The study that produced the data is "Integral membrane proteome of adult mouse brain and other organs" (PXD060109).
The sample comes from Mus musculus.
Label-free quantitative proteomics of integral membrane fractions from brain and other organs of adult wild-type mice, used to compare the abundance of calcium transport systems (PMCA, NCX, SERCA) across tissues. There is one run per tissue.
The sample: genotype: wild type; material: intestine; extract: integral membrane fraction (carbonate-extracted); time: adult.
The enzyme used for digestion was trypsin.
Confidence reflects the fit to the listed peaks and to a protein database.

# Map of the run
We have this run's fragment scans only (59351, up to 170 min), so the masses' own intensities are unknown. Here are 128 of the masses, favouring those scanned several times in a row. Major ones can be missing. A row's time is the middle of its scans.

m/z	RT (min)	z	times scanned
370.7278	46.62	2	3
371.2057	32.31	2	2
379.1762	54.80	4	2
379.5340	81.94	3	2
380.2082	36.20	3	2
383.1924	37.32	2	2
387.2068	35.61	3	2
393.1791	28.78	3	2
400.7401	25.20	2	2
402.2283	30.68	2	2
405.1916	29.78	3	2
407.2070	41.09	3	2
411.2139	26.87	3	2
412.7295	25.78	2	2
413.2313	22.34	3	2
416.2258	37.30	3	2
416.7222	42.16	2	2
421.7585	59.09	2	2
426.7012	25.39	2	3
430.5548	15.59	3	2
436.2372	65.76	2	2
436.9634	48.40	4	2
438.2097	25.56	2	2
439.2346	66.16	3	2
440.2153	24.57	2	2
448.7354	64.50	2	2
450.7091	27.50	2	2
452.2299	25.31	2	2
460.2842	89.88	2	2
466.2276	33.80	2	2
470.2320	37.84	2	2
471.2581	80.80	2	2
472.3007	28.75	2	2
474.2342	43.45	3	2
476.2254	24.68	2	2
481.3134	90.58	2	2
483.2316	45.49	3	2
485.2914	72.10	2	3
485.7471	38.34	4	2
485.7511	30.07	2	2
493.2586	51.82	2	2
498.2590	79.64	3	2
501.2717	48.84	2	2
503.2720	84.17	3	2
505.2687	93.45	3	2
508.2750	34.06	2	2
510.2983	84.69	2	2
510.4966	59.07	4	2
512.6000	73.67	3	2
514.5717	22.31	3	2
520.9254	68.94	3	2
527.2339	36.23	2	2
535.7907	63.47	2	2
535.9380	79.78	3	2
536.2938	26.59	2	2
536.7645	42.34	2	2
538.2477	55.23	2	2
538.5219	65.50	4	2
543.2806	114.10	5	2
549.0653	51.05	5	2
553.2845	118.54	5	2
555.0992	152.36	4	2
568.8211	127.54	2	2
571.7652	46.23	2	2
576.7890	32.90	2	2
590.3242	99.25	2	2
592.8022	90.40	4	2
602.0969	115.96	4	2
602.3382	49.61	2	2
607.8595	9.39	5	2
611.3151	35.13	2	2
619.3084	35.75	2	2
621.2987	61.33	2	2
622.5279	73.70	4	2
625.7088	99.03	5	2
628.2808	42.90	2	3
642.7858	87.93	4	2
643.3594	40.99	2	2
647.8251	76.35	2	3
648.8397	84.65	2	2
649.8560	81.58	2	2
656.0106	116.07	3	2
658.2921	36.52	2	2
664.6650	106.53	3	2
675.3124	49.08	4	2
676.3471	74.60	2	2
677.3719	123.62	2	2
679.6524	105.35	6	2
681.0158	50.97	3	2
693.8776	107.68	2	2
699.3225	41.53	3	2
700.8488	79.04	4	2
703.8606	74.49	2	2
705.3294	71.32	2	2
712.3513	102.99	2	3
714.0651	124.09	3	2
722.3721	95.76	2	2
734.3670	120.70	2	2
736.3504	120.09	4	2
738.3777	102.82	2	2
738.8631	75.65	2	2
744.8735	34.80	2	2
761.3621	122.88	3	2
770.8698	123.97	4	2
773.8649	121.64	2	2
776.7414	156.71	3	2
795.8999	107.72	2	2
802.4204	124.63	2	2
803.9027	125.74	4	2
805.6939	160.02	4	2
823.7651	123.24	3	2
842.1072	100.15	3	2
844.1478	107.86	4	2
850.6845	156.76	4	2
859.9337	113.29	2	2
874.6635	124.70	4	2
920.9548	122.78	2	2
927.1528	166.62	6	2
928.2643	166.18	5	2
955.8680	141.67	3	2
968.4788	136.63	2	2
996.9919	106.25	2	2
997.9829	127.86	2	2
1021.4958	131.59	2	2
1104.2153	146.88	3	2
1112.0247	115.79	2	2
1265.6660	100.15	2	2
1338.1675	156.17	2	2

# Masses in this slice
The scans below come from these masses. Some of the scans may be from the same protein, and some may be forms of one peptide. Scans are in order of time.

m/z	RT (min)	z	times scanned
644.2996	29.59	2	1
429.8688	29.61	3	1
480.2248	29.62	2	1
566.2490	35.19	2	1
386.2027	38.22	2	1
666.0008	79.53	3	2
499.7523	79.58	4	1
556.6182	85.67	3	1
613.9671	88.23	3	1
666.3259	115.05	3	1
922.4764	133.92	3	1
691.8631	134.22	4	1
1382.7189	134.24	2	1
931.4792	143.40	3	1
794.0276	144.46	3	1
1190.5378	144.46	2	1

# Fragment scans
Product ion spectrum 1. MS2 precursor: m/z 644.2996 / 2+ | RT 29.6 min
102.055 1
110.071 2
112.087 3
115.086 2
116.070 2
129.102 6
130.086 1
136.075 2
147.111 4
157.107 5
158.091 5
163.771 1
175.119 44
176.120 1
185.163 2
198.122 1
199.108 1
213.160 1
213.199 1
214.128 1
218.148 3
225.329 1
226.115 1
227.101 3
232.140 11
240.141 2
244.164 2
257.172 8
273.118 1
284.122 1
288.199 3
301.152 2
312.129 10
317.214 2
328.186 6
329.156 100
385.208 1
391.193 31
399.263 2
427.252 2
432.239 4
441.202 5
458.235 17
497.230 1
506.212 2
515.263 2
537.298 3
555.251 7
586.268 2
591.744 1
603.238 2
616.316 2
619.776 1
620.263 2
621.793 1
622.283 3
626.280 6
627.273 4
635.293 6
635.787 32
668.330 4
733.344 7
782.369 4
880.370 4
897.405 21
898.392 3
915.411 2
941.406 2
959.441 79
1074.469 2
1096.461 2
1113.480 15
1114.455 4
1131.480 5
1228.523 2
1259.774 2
Peptide candidates:
1. RGDPELNDTDR [0.99]
Protein: Lactase/phlorizin hydrolase (Lct, F8VPT3)
Fragment assignments: {"immonium E": 102.055, "immonium R-NH3": 112.087, "y1-H2O": 157.107, "y1-NH3": 158.091, "y1": 175.119, "y1 isotope": 176.120, "int. PE-CO": 199.108, "b2": 214.128, "int. PE": 227.101, "y2-NH3": 273.118, "b3-NH3": 312.129, "b3": 329.156, "y3": 391.193, "b5": 555.251, "y5-NH3": 603.238, "y5": 620.263, "p-H2O++": 635.293, "p-NH3++": 635.787, "b6": 668.330, "y6": 733.344, "b8-NH3": 880.370, "b8": 897.405, "y8": 959.441, "y9": 1074.469, "b10-NH3": 1096.461, "b10": 1113.480, "y10-NH3": 1114.455, "y10": 1131.480}

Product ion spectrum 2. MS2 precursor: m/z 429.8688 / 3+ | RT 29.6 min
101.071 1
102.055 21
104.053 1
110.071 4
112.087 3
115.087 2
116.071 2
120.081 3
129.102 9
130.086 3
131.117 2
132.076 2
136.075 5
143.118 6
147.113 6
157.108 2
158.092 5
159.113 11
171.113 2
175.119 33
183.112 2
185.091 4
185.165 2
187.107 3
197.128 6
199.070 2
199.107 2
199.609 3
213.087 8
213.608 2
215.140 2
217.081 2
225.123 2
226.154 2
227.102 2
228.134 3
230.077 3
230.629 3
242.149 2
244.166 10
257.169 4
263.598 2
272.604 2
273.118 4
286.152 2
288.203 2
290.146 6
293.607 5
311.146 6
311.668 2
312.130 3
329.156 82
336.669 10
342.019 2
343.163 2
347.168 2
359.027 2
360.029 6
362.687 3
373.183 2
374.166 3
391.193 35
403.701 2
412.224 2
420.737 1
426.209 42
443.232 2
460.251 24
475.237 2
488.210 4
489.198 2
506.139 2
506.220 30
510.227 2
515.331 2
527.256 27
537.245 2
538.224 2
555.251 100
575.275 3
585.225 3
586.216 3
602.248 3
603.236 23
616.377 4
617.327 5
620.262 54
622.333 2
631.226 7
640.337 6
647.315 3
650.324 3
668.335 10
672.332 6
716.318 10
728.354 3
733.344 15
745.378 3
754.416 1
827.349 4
The same neutral mass as scan 1, at another charge and at about the same time. Recurring here: scan 1's b3, b5, b6, y1, y3, y5 and y6.
Peptide candidates:
1. RGDPELNDTDR [0.99]
Protein: Lactase/phlorizin hydrolase (Lct, F8VPT3)
Fragment assignments: {"immonium E": 102.055, "immonium R-NH3": 112.087, "y1-H2O": 157.108, "y1-NH3": 158.092, "y1": 175.119, "int. DP-CO": 185.091, "int. DT-H2O": 199.070, "int. PE-CO": 199.107, "int. DP": 213.087, "b4++": 213.608, "int. DT": 217.081, "int. PE": 227.102, "int. LN": 228.134, "int. ND": 230.077, "y2-NH3": 273.118, "y2": 290.146, "b3-H2O": 311.146, "b3-NH3": 312.130, "b3": 329.156, "int. LND": 343.163, "y3-H2O": 373.183, "y3-NH3": 374.166, "y3": 391.193, "b4": 426.209, "y4-H2O": 488.210, "y4-NH3": 489.198, "y4": 506.220, "a5": 527.256, "b5-H2O": 537.245, "b5-NH3": 538.224, "b5": 555.251, "y5-H2O": 602.248, "y5-NH3": 603.236, "y5": 620.262, "a6": 640.337, "b6-H2O": 650.324, "b6": 668.335, "y6-NH3": 716.318, "y6": 733.344}

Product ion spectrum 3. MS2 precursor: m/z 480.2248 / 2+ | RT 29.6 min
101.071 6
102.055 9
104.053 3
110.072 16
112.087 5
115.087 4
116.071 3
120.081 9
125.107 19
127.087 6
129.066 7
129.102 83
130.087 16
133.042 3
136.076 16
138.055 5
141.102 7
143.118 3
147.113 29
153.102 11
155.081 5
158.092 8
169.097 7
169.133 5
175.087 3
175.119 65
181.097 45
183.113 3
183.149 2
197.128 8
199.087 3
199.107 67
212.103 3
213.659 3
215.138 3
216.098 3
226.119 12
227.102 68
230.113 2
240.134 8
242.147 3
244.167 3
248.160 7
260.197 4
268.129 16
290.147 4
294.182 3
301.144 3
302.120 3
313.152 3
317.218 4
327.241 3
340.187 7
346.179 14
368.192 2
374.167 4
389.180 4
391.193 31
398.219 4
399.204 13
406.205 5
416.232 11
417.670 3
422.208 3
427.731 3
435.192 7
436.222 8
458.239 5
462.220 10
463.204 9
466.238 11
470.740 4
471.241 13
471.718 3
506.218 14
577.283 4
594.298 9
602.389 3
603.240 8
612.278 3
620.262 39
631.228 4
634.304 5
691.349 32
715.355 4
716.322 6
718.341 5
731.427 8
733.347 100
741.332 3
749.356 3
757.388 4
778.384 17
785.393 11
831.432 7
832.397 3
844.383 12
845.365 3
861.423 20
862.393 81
Against scan 2, this peptide measures about 328.15 Da lighter. Shared peaks include that scan's y1, y2, y3, y4, y5 and y6. Moved by the same mass: scan 2's b5 to 227.102 (b2 here), b6 to 340.187 (b3 here).
Peptide candidates:
1. PELNDTDR [0.99]
Protein: Lactase/phlorizin hydrolase (Lct, F8VPT3)
Fragment assignments: {"immonium E": 102.055, "immonium R-NH3": 112.087, "y1-NH3": 158.092, "y1": 175.119, "a2": 199.107, "b2": 227.102, "y2": 290.147, "y5-NH3++": 302.120, "b3": 340.187, "y3-NH3": 374.167, "y3": 391.193, "b4-H2O": 436.222, "y4": 506.218, "y5-NH3": 603.240, "y5": 620.262, "y6-NH3": 716.322, "y6": 733.347, "y7-H2O": 844.383, "y7-NH3": 845.365, "y7": 862.393}

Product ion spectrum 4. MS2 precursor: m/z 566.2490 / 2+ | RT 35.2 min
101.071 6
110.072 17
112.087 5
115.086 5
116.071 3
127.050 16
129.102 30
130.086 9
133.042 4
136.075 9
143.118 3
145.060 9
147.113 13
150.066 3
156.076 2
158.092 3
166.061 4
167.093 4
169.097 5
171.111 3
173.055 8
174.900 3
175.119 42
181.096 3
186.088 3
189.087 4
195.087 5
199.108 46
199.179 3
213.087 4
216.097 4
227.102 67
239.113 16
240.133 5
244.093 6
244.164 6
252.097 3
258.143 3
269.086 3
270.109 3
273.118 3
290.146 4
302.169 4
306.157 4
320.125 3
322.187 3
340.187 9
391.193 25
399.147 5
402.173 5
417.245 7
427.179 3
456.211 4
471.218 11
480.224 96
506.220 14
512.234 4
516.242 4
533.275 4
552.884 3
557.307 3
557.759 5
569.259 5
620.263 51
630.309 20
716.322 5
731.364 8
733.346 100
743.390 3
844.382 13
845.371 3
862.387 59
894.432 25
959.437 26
Compared with scan 2, this peptide measures about 156.10 Da lighter. The peaks in common include scan 2's y1, y2, y3, y4, y5 and y6. Moved by the same mass: scan 2's b3 to 173.055 (b2 here), b4 to 270.109 (b3 here), b5 to 399.147 (b4 here), b6 to 512.234 (b5 here).
Peptide candidates:
1. GDPELNDTDR [0.99]
Protein: Lactase/phlorizin hydrolase (Lct, F8VPT3)
Fragment assignments: {"immonium R-NH3": 112.087, "a2": 145.060, "y1-NH3": 158.092, "b2": 173.055, "y1": 175.119, "int. PE-CO": 199.108, "int. DP": 213.087, "int. PE": 227.102, "b3-H2O": 252.097, "b3": 270.109, "y2-NH3": 273.118, "y2": 290.146, "int. PEL": 340.187, "y3": 391.193, "b4": 399.147, "y8-H2O++": 471.218, "y8++": 480.224, "y4": 506.220, "b5": 512.234, "int. PELND": 569.259, "y5": 620.263, "y6-NH3": 716.322, "y6": 733.346, "y7-H2O": 844.382, "y7-NH3": 845.371, "y7": 862.387, "y8": 959.437}

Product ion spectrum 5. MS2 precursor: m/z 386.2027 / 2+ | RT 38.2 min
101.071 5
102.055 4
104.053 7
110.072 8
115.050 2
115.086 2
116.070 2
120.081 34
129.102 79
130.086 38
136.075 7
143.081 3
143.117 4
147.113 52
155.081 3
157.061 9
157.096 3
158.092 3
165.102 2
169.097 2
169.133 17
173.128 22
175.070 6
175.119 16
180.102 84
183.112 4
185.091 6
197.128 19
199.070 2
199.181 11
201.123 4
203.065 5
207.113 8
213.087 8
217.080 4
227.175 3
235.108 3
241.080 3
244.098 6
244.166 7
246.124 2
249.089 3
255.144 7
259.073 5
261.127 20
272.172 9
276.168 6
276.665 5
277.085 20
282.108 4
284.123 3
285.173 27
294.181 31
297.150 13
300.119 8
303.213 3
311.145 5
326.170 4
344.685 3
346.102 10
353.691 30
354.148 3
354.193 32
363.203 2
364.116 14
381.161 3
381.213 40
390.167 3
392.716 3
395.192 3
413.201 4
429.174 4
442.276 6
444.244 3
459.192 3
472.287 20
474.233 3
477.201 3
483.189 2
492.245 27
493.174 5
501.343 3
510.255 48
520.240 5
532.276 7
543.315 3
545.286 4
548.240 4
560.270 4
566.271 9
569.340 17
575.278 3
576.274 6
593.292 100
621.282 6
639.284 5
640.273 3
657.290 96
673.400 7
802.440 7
Peptide candidates:
1. SDPSLPR [0.80]
Protein: Lactase/phlorizin hydrolase (Lct, F8VPT3), if the peptide is right
Fragment assignments: {"y1-NH3": 158.092, "a2": 175.070, "y1": 175.119, "b2": 203.065, "y2-NH3": 255.144, "y2": 272.172, "y5-H2O++": 276.168, "b3-H2O": 282.108, "y5++": 285.173, "b3": 300.119, "y4": 472.287, "y5": 569.340}

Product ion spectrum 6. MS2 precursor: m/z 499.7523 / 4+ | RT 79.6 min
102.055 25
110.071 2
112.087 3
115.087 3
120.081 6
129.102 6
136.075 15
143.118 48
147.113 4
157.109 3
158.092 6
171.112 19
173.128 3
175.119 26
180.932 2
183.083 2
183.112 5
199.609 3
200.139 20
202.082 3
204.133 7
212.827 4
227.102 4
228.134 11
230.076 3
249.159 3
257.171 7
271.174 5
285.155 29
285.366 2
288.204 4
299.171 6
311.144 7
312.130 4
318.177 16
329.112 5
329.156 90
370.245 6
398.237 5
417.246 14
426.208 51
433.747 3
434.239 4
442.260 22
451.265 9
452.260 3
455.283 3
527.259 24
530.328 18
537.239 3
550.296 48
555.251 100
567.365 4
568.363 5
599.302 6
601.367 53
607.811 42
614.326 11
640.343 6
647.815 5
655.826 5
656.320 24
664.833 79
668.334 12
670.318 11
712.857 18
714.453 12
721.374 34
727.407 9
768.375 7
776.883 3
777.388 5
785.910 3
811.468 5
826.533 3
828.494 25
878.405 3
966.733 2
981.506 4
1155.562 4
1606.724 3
Compared with scan 1, the neutral mass is about 708.40 Da heavier. Recurring here: scan 1's b3, b5, b6 and y1.
Peptide candidates:
1. RGDPELNDTDRIYYLR [0.99]
Protein: Lactase/phlorizin hydrolase (Lct, F8VPT3)
Fragment assignments: {"immonium E": 102.055, "immonium R-NH3": 112.087, "immonium Y": 136.075, "y1-H2O": 157.109, "y1-NH3": 158.092, "y1": 175.119, "int. LN-CO": 200.139, "int. ND-CO": 202.082, "int. PE": 227.102, "int. LN": 228.134, "int. ND": 230.076, "y2-NH3": 271.174, "y2": 288.204, "b3-H2O": 311.144, "b3-NH3": 312.130, "b3": 329.156, "b4": 426.208, "y6-NH3++": 433.747, "y3-NH3": 434.239, "y6++": 442.260, "y3": 451.265, "a5": 527.259, "b5-H2O": 537.239, "y8++": 550.296, "b5": 555.251, "y9-NH3++": 599.302, "y9++": 607.811, "y4": 614.326, "a6": 640.343, "y10-H2O++": 655.826, "y10-NH3++": 656.320, "y10++": 664.833, "b6": 668.334, "y11-NH3++": 712.857, "y11++": 721.374, "y5": 727.407, "y12-H2O++": 776.883, "y12-NH3++": 777.388, "y7-NH3": 981.506}
Probably co-isolated: GINIALVNGK [z=2] - y1 147.113, b2 171.112, y2 204.133, b3 285.155, y3 318.177, b4 398.237, y4 417.246, y5 530.328, y6 601.367, y7 714.453, y8 828.494

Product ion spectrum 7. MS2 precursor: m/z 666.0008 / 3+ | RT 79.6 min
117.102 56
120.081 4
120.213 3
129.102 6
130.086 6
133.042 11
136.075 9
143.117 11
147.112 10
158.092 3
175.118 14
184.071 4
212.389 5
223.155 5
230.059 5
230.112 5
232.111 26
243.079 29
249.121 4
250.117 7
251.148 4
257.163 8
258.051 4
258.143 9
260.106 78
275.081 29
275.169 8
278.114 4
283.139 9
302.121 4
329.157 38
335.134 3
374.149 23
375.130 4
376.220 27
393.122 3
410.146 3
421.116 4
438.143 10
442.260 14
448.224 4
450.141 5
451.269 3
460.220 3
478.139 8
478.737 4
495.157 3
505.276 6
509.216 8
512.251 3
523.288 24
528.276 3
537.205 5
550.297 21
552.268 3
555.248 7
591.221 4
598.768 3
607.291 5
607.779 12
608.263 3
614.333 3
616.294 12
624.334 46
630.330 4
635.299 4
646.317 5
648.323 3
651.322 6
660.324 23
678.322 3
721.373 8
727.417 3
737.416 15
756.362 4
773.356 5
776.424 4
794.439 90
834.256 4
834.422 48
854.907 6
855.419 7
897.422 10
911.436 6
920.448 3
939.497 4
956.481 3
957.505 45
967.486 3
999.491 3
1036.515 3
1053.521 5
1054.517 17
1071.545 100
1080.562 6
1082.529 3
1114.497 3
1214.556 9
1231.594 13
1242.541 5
Same neutral mass as scan 6, in a different charge state and at about the same time. Recurring here: that scan's b5, y1, y3, y4, y5, y6++, y8++ and y11++.
Peptide candidates:
1. RGDPELNDTDRIYYLR [0.99]
Protein: Lactase/phlorizin hydrolase (Lct, F8VPT3)
Fragment assignments: {"immonium Y": 136.075, "y1-NH3": 158.092, "y1": 175.118, "b3": 329.157, "y6++": 442.260, "y3": 451.269, "y8++": 550.297, "b5": 555.248, "y4": 614.333, "b11++": 635.299, "b6-NH3": 651.322, "p-NH3+++": 660.324, "y11++": 721.373, "y5": 727.417, "b13++": 773.356, "y13++": 834.422, "b14++": 854.907, "b8": 897.422, "b15++": 911.436, "y15++": 920.448}
Probably co-isolated: VC[+57.0215]NYGLTFTQK [z=2] - y1 147.112, b2 260.106, y2 275.169, b3 374.149, y3 376.220, y4 523.288, y5 624.334, y6 737.416, y7 794.439, y8 957.505, y9 1071.545

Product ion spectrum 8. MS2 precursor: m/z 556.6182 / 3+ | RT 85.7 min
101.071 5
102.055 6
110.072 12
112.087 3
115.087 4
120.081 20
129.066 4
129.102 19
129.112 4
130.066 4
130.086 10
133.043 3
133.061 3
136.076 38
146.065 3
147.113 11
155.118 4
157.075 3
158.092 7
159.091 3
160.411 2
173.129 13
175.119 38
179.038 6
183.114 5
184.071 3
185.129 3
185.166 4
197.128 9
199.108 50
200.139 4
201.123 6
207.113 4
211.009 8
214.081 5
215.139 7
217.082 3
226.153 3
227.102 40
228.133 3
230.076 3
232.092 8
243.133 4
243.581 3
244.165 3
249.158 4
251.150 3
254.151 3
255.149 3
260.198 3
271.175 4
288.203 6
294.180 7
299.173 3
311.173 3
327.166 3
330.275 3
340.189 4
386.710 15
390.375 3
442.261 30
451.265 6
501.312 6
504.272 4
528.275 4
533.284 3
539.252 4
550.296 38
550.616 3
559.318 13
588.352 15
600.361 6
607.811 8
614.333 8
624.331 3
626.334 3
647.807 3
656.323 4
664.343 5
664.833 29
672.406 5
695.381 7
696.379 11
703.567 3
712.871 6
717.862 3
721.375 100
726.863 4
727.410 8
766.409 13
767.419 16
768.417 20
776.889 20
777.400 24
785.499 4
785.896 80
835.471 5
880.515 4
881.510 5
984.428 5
Against scan 6, the neutral mass is about 328.15 Da lighter. The peaks in common include scan 6's y3, y4, y5, y6++, y8++, y9++, y10++ and y11++. Shifted by that mass: scan 6's b5 to 227.102 (b2 here), b6 to 340.189 (b3 here).
Peptide candidates:
1. PELNDTDRIYYLR [0.99]
Protein: Lactase/phlorizin hydrolase (Lct, F8VPT3)
Fragment assignments: {"immonium E": 102.055, "immonium R-NH3": 112.087, "immonium R": 129.112, "immonium Y": 136.076, "y1-NH3": 158.092, "y1": 175.119, "a2": 199.108, "int. LN-CO": 200.139, "int. EL-CO": 215.139, "int. DT": 217.082, "b2": 227.102, "int. LN": 228.133, "int. ND": 230.076, "int. EL": 243.133, "y2-NH3": 271.175, "y2": 288.203, "b3": 340.189, "y6++": 442.261, "y3": 451.265, "y8++": 550.296, "p-H2O+++": 550.616, "y9++": 607.811, "y4": 614.333, "y10-NH3++": 656.323, "y10++": 664.833, "y11++": 721.375, "y5": 727.410, "y12-H2O++": 776.889, "y12++": 785.896}

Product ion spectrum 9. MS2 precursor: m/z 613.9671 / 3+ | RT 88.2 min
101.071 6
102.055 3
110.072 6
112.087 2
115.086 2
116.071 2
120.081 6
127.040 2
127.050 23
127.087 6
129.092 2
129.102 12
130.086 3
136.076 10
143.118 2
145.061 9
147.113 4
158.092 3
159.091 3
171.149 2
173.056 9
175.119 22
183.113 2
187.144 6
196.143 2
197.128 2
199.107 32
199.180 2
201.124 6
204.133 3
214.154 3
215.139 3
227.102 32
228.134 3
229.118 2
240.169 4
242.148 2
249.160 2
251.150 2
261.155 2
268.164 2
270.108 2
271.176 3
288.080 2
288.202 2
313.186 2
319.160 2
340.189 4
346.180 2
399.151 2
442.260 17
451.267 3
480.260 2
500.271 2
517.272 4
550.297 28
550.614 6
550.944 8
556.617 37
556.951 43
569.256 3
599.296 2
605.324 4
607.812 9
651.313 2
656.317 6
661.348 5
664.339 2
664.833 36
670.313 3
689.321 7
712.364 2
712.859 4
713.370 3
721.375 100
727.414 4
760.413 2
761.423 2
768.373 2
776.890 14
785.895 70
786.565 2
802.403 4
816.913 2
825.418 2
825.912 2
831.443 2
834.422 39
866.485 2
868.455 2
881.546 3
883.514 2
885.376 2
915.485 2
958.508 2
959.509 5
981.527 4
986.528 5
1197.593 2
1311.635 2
Compared with scan 6, this peptide measures about 156.10 Da lighter. Recurring here: scan 6's y2, y3, y5, y6++, y8++, y9++, y10++ and y11++. Shifted by that mass: scan 6's b3 to 173.056 (b2 here), b4 to 270.108 (b3 here), b5 to 399.151 (b4 here).
Peptide candidates:
1. GDPELNDTDRIYYLR [0.99]
Protein: Lactase/phlorizin hydrolase (Lct, F8VPT3)
Fragment assignments: {"immonium E": 102.055, "immonium R-NH3": 112.087, "immonium Y": 136.076, "a2": 145.061, "y1-NH3": 158.092, "b2": 173.056, "y1": 175.119, "int. PE-CO": 199.107, "int. PE": 227.102, "int. LN": 228.134, "b3": 270.108, "y2-NH3": 271.176, "y2": 288.202, "int. PEL": 340.189, "b4": 399.151, "y6++": 442.260, "y3": 451.267, "y8++": 550.297, "y13+++": 556.617, "y13+++ isotope": 556.951, "int. PELND": 569.256, "y9-NH3++": 599.296, "y9++": 607.812, "y10-NH3++": 656.317, "y10++": 664.833, "y11-H2O++": 712.364, "y11-NH3++": 712.859, "y11++": 721.375, "y5": 727.414, "y12-H2O++": 776.890, "y12++": 785.895, "y13-H2O++": 825.418, "y13-NH3++": 825.912, "y13++": 834.422, "y6-NH3": 866.485, "y6": 883.514, "y9-NH3": 1197.593, "y10-NH3": 1311.635}
Probably co-isolated: QLALIGDDINR [z=2] - b2 242.148, b3 313.186, y4 517.272, y6 689.321, y7 802.403, y8 915.485, y9 986.528

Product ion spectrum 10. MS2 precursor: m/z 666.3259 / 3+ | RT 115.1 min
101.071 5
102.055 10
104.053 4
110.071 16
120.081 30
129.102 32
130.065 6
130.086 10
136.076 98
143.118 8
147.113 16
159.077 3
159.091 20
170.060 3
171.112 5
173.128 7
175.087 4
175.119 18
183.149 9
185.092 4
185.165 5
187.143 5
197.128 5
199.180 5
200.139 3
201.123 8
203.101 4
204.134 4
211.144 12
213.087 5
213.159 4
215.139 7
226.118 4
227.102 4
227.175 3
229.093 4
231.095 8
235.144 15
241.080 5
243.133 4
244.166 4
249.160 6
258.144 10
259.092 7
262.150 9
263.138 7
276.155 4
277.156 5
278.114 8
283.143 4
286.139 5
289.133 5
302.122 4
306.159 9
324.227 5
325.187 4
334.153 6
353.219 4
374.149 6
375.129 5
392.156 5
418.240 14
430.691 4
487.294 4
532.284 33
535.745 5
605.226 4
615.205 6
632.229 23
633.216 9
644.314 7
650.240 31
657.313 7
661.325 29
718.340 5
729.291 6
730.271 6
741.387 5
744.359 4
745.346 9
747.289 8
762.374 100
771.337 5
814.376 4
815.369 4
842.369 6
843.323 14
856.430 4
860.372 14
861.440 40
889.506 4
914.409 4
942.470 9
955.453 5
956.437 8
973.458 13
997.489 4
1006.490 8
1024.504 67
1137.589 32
Peptide candidates:
1. EEYNNPLIYVTENGVSR [0.99]
Protein: Lactase/phlorizin hydrolase (Lct, F8VPT3)
Fragment assignments: {"a1": 102.055, "immonium Y": 136.076, "int. VT-CO": 173.128, "y1": 175.119, "int. PL-CO": 183.149, "int. LI-CO": 199.180, "int. VT": 201.123, "int. PL": 211.144, "int. LI": 227.175, "int. NN": 229.093, "a2": 231.095, "int. YV-CO": 235.144, "b2-H2O": 241.080, "int. IY-CO": 249.160, "b2": 259.092, "y2": 262.150, "int. YV": 263.138, "int. IY": 277.156, "int. YN": 278.114, "int. PLI": 324.227, "int. NPL": 325.187, "int. YNN": 392.156, "y4": 418.240, "int. PLIY": 487.294, "y5": 532.284, "b5-H2O": 632.229, "b5-NH3": 633.216, "b5": 650.240, "y6": 661.325, "b6-H2O": 729.291, "b6-NH3": 730.271, "y7-H2O": 744.359, "y7-NH3": 745.346, "b6": 747.289, "y7": 762.374, "b7-H2O": 842.369, "b7": 860.372, "y8": 861.440, "b8-H2O": 955.453, "b8-NH3": 956.437, "b8": 973.458, "y9-H2O": 1006.490, "y9": 1024.504, "y10": 1137.589}

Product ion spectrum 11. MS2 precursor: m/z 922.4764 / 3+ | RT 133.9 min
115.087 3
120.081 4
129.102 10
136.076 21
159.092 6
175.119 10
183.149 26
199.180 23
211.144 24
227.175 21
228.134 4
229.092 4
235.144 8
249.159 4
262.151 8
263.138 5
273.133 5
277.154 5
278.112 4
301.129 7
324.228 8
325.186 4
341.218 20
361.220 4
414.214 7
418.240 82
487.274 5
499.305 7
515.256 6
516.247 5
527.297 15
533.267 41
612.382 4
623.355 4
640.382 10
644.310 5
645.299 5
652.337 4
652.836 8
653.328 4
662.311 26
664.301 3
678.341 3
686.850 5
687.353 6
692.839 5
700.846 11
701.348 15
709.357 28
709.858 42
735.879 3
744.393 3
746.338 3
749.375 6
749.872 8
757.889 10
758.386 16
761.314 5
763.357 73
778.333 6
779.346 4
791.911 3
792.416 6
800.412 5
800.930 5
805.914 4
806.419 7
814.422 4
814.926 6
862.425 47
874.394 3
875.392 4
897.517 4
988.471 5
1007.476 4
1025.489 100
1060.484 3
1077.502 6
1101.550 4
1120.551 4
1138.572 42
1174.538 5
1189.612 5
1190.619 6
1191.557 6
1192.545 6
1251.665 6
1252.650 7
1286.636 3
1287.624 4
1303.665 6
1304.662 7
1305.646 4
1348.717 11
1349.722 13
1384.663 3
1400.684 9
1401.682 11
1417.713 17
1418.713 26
Against scan 10, the neutral mass is about 768.45 Da heavier. The peaks in common include that scan's y1, y2 and y4.
Peptide candidates:
1. ILNWLKEEYNNPLIYVTEN[+0.9840]GVSR [0.99]
Protein: Lactase/phlorizin hydrolase (Lct, F8VPT3)
Fragment assignments: {"immonium Y": 136.076, "immonium W": 159.092, "y1": 175.119, "int. PL-CO": 183.149, "a2": 199.180, "int. PL": 211.144, "b2": 227.175, "int. LN": 228.134, "int. NN": 229.092, "int. YV-CO": 235.144, "int. IY-CO": 249.159, "y2": 262.151, "int. YV": 263.138, "int. NW-CO": 273.133, "int. IY": 277.154, "int. YN": 278.112, "int. NW": 301.129, "int. PLI": 324.228, "int. NPL": 325.186, "b3": 341.218, "y3": 361.220, "int. LNW": 414.214, "y4": 418.240, "a4": 499.305, "y5-H2O": 515.256, "b4": 527.297, "y5": 533.267, "a5": 612.382, "b5-NH3": 623.355, "b5": 640.382, "b10++": 652.337, "y6": 662.311, "b11-NH3++": 700.846, "b11-NH3++ isotope": 701.348, "b11++": 709.357, "b11++ isotope": 709.858, "y7-NH3": 746.338, "b12-NH3++": 749.375, "b12-NH3++ isotope": 749.872, "b12++": 757.889, "b12++ isotope": 758.386, "y7": 763.357, "b13-NH3++": 805.914, "b13-NH3++ isotope": 806.419, "b13++": 814.422, "b13++ isotope": 814.926, "y8": 862.425, "b7": 897.517, "y9-H2O": 1007.476, "y9": 1025.489, "y10": 1138.572, "y11": 1251.665, "b10-NH3": 1286.636, "b10": 1303.665, "b10 isotope": 1304.662, "y12": 1348.717, "y12 isotope": 1349.722, "b11-NH3": 1400.684, "b11-NH3 isotope": 1401.682, "b11": 1417.713, "b11 isotope": 1418.713}

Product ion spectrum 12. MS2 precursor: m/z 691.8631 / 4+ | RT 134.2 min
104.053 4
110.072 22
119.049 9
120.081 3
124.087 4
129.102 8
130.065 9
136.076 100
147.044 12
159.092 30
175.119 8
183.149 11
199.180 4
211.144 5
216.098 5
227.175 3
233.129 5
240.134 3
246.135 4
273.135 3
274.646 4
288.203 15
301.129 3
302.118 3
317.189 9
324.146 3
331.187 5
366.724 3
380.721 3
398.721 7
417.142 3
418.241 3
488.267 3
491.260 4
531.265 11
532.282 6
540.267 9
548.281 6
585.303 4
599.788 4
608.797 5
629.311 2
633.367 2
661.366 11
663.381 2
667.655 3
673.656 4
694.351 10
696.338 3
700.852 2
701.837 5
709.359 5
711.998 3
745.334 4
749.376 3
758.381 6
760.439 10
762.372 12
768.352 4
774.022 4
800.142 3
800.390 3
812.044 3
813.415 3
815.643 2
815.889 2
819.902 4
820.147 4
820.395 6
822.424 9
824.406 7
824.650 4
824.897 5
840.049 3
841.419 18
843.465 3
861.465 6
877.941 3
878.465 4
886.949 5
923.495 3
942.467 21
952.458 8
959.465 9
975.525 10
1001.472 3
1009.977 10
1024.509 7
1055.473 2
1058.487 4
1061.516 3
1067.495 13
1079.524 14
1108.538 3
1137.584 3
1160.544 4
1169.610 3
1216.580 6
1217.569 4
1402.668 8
Compared with scan 11, the neutral mass is about 0.98 Da lighter. Recurring here: that scan's b2, b11++, y1 and y4. Moved by the same mass: that scan's y5 to 532.282, y7 to 762.372, y9 to 1024.509, y10 to 1137.584.
Peptide candidates:
1. ILNWLKEEYNNPLIYVTENGVSR [0.90]
Protein: Lactase/phlorizin hydrolase (Lct, F8VPT3)
Fragment assignments: {"immonium Y": 136.076, "immonium W": 159.092, "y1": 175.119, "a2": 199.180, "b2": 227.175, "y4": 418.241, "y5": 532.282, "b11-NH3++": 700.852, "b11++": 709.359, "b12-NH3++": 749.376, "y7": 762.372, "y9": 1024.509, "y10": 1137.584}

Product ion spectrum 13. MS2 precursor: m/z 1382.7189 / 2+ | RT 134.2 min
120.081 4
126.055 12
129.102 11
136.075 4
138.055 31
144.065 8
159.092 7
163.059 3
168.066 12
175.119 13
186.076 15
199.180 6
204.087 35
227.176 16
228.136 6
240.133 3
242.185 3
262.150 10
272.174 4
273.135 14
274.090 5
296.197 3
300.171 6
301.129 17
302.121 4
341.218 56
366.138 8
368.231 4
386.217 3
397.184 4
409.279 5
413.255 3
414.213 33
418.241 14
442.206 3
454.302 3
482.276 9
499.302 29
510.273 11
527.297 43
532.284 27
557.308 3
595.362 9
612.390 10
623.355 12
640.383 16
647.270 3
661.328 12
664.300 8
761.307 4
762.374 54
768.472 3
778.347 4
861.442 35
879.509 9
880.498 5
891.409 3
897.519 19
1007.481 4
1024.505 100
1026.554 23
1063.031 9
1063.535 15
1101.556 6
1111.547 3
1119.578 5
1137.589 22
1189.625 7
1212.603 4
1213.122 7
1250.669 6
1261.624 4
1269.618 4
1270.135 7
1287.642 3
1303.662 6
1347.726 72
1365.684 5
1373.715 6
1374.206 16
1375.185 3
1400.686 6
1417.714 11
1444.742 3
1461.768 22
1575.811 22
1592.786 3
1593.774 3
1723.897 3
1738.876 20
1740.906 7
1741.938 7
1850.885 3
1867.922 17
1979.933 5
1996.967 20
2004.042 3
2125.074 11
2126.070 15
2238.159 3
The same neutral mass as scan 12, at another charge and at about the same time. Shared peaks include scan 12's b2, y1, y4, y5, y7, y9 and y10.
Peptide candidates:
1. ILNWLKEEYNNPLIYVTENGVSR [0.99]
Protein: Lactase/phlorizin hydrolase (Lct, F8VPT3)
Fragment assignments: {"immonium Y": 136.075, "immonium W": 159.092, "y1": 175.119, "a2": 199.180, "b2": 227.176, "int. LN": 228.136, "int. LK": 242.185, "y2": 262.150, "int. WL-CO": 272.174, "int. NW-CO": 273.135, "int. WL": 300.171, "int. NW": 301.129, "b3": 341.218, "int. LNW": 414.213, "y4": 418.241, "a4": 499.302, "b4-NH3": 510.273, "b4": 527.297, "y5": 532.284, "int. WLKE": 557.308, "a5": 612.390, "b5-NH3": 623.355, "b5": 640.383, "y6": 661.328, "y7": 762.374, "b6": 768.472, "y8": 861.442, "b7-H2O": 879.509, "b7-NH3": 880.498, "b7": 897.519, "y9-NH3": 1007.481, "y9": 1024.505, "b8": 1026.554, "y18++": 1063.031, "y18++ isotope": 1063.535, "y19++": 1119.578, "y10": 1137.589, "b9": 1189.625, "y20++": 1212.603, "y11": 1250.669, "b10": 1303.662, "y12": 1347.726, "p-H2O++": 1373.715, "p-NH3++": 1374.206, "b11-NH3": 1400.686, "b11": 1417.714, "y13-NH3": 1444.742, "y13": 1461.768, "y14": 1575.811, "b14-NH3": 1723.897, "y15": 1738.876, "y16-NH3": 1850.885, "y16": 1867.922, "y17-NH3": 1979.933, "y17": 1996.967, "y18": 2125.074, "y18 isotope": 2126.070, "y19": 2238.159}

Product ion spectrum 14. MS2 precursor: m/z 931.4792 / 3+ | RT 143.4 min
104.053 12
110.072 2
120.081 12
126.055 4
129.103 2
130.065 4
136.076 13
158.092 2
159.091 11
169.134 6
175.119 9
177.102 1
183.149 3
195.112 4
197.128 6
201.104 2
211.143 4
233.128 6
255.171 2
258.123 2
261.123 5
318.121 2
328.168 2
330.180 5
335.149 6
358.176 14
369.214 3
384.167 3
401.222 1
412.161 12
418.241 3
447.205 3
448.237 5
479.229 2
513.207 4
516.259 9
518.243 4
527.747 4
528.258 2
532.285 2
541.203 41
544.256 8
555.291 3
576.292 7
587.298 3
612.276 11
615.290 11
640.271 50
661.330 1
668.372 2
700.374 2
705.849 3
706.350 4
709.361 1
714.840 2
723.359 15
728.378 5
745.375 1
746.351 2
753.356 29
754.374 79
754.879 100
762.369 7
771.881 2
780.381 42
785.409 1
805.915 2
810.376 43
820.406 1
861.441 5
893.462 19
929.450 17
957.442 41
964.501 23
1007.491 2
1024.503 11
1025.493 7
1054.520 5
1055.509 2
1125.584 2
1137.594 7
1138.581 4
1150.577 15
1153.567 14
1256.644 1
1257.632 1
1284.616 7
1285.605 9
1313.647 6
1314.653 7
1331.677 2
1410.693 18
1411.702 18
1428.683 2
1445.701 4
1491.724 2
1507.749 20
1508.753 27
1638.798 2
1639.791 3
Peptide candidates:
1. [+27.9949]-ILNWLKEEYNNPLIYVTENGVSR [0.40]
Protein: Lactase/phlorizin hydrolase (Lct, F8VPT3), if the peptide is right
Fragment assignments: {"immonium Y": 136.076, "y1-NH3": 158.092, "immonium W": 159.091, "y1": 175.119, "b2": 255.171, "b3": 369.214, "y4-NH3": 401.222, "y4": 418.241, "y5": 532.285, "b4": 555.291, "y6": 661.330, "b5": 668.372, "b11-NH3++": 714.840, "b11++": 723.359, "y7": 762.369, "b12++": 771.881, "y8": 861.441, "y9-NH3": 1007.491, "y9": 1024.503, "y18-NH3++": 1054.520, "y10": 1137.594, "b21-NH3++": 1257.632, "b10-H2O": 1313.647, "b10-NH3": 1314.653, "b10": 1331.677, "b11-NH3": 1428.683, "b11": 1445.701, "b13-NH3": 1638.798, "b13-NH3 isotope": 1639.791}

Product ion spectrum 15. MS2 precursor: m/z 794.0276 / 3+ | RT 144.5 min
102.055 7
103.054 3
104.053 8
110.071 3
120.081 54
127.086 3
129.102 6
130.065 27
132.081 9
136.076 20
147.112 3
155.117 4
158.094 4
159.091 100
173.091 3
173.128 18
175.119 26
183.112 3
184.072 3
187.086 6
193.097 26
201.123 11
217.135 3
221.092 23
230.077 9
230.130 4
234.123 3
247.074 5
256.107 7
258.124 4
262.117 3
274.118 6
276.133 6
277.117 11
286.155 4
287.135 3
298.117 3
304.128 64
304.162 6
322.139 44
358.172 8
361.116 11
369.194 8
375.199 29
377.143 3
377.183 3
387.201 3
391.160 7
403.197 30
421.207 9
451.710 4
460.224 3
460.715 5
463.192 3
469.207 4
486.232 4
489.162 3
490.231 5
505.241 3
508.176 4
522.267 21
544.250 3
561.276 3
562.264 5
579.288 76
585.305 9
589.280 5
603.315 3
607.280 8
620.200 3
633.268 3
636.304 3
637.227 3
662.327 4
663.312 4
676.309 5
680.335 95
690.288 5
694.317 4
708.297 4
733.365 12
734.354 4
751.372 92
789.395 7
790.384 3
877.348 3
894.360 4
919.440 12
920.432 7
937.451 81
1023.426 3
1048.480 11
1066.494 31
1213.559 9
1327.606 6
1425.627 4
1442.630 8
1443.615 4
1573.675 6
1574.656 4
Peptide candidates:
1. GYTVWSIMDNFEWATGFAER [0.99]
Protein: Lactase/phlorizin hydrolase (Lct, F8VPT3)
Fragment assignments: {"immonium E": 102.055, "immonium M": 104.053, "immonium F": 120.081, "immonium Y": 136.076, "y1-NH3": 158.094, "immonium W": 159.091, "int. AT": 173.091, "int. TV-CO": 173.128, "y1": 175.119, "int. TV-H2O": 183.112, "a2": 193.097, "int. TV": 201.123, "b2": 221.092, "int. DN": 230.077, "int. WA-CO": 230.130, "int. NF-CO": 234.123, "int. MD": 247.074, "int. WS-H2O": 256.107, "int. WA": 258.124, "int. NF": 262.117, "int. WS": 274.118, "int. GFA": 276.133, "int. FE": 277.117, "int. VW": 286.155, "y2-NH3": 287.135, "b3-H2O": 304.128, "y2": 304.162, "b3": 322.139, "y3-NH3": 358.172, "int. MDN": 361.116, "int. TVW-H2O": 369.194, "y3": 375.199, "int. DNF": 377.143, "int. ATGF": 377.183, "int. TVW": 387.201, "int. NFE": 391.160, "b4-H2O": 403.197, "b4": 421.207, "y8-H2O++": 460.224, "y8-NH3++": 460.715, "y4-NH3": 505.241, "y4": 522.267, "y5-H2O": 561.276, "y5-NH3": 562.264, "y5": 579.288, "b5-H2O": 589.280, "y6-H2O": 662.327, "y6-NH3": 663.312, "b6-H2O": 676.309, "y6": 680.335, "b6": 694.317, "y7-H2O": 733.365, "y7": 751.372, "b7-H2O": 789.395, "y8-H2O": 919.440, "b8-H2O": 920.432, "y8": 937.451, "y9-H2O": 1048.480, "y9": 1066.494, "y10": 1213.559, "y11": 1327.606, "y12": 1442.630, "b12": 1443.615, "y13": 1573.675}

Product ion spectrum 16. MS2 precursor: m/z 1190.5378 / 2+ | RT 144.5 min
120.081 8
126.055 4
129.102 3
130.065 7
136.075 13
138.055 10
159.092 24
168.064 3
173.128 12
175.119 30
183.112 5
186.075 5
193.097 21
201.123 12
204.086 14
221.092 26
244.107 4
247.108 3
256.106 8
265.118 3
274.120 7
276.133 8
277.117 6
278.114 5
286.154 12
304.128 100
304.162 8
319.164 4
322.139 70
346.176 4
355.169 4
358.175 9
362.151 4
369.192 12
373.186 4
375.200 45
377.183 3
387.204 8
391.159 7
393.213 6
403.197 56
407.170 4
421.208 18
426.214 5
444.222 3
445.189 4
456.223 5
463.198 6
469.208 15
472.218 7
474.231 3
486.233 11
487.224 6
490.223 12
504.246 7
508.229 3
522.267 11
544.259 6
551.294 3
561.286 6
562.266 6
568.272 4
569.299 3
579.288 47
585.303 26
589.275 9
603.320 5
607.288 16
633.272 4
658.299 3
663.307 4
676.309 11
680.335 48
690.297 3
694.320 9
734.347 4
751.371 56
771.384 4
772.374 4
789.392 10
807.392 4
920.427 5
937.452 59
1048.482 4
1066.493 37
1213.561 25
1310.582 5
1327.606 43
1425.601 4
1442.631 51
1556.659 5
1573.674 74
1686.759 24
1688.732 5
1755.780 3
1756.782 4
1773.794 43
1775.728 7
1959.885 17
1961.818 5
Same neutral mass as scan 15, at another charge and at about the same time. The peaks in common include that scan's y6, y7, y8, y9, y10, y11, y12 and y13.
Peptide candidates:
1. GYTVWSIMDNFEWATGFAER [0.99]
Protein: Lactase/phlorizin hydrolase (Lct, F8VPT3)
Fragment assignments: {"immonium F": 120.081, "immonium Y": 136.075, "immonium W": 159.092, "int. TV-CO": 173.128, "y1": 175.119, "int. TV-H2O": 183.112, "a2": 193.097, "int. TV": 201.123, "b2": 221.092, "int. YT-H2O": 247.108, "int. WS-H2O": 256.106, "int. YT": 265.118, "int. WS": 274.120, "int. GFA": 276.133, "int. FE": 277.117, "y2-H2O": 286.154, "b3-H2O": 304.128, "y2": 304.162, "b3": 322.139, "y3-NH3": 358.175, "int. TVW-H2O": 369.192, "int. VWS": 373.186, "y3": 375.200, "int. ATGF": 377.183, "int. TVW": 387.204, "int. NFE": 391.159, "a4": 393.213, "b4-H2O": 403.197, "b4": 421.208, "int. FEW-H2O": 445.189, "int. FEW": 463.198, "int. TVWS": 474.231, "y4": 522.267, "y5-NH3": 562.266, "y5": 579.288, "b5-H2O": 589.275, "b5": 607.288, "y6-NH3": 663.307, "b6-H2O": 676.309, "y6": 680.335, "b6": 694.320, "y7-NH3": 734.347, "y7": 751.371, "b7-H2O": 789.392, "b8-H2O": 920.427, "y8": 937.452, "y9-H2O": 1048.482, "y9": 1066.493, "y10": 1213.561, "y11-NH3": 1310.582, "y11": 1327.606, "b12-H2O": 1425.601, "y12": 1442.631, "y13-NH3": 1556.659, "y13": 1573.674, "y14": 1686.759, "y15-H2O": 1755.780, "y15-H2O isotope": 1756.782, "y15": 1773.794, "y16": 1959.885}

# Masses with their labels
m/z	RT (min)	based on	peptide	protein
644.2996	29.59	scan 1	RGDPELNDTDR	Lct
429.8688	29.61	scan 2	RGDPELNDTDR	Lct
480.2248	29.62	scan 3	PELNDTDR	Lct
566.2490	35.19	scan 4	GDPELNDTDR	Lct
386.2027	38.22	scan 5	SDPSLPR (uncertain)	Lct, if the peptide is right
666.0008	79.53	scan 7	RGDPELNDTDRIYYLR	Lct
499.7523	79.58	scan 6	RGDPELNDTDRIYYLR	Lct
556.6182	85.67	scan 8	PELNDTDRIYYLR	Lct
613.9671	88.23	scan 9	GDPELNDTDRIYYLR	Lct
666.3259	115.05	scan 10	EEYNNPLIYVTENGVSR	Lct
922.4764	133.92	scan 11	ILNWLKEEYNNPLIYVTEN[+0.9840]GVSR	Lct
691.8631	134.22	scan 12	ILNWLKEEYNNPLIYVTENGVSR	Lct
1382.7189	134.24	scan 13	ILNWLKEEYNNPLIYVTENGVSR	Lct
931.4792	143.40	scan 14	[+27.9949]-ILNWLKEEYNNPLIYVTENGVSR (only a guess)	Lct, if the peptide is right
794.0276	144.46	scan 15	GYTVWSIMDNFEWATGFAER	Lct
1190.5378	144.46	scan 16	GYTVWSIMDNFEWATGFAER	Lct

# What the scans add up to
- Scans 1, 2, 3, 4, 6, 7, 8, 9, 10, 11, 12, 13, 15 and 16: 9 peptides of Lactase/phlorizin hydrolase (Lct, F8VPT3). These scans cover residues 1736-1774 and 1792-1811 of its 1931 residues. Scans 5 and 14 may belong here too.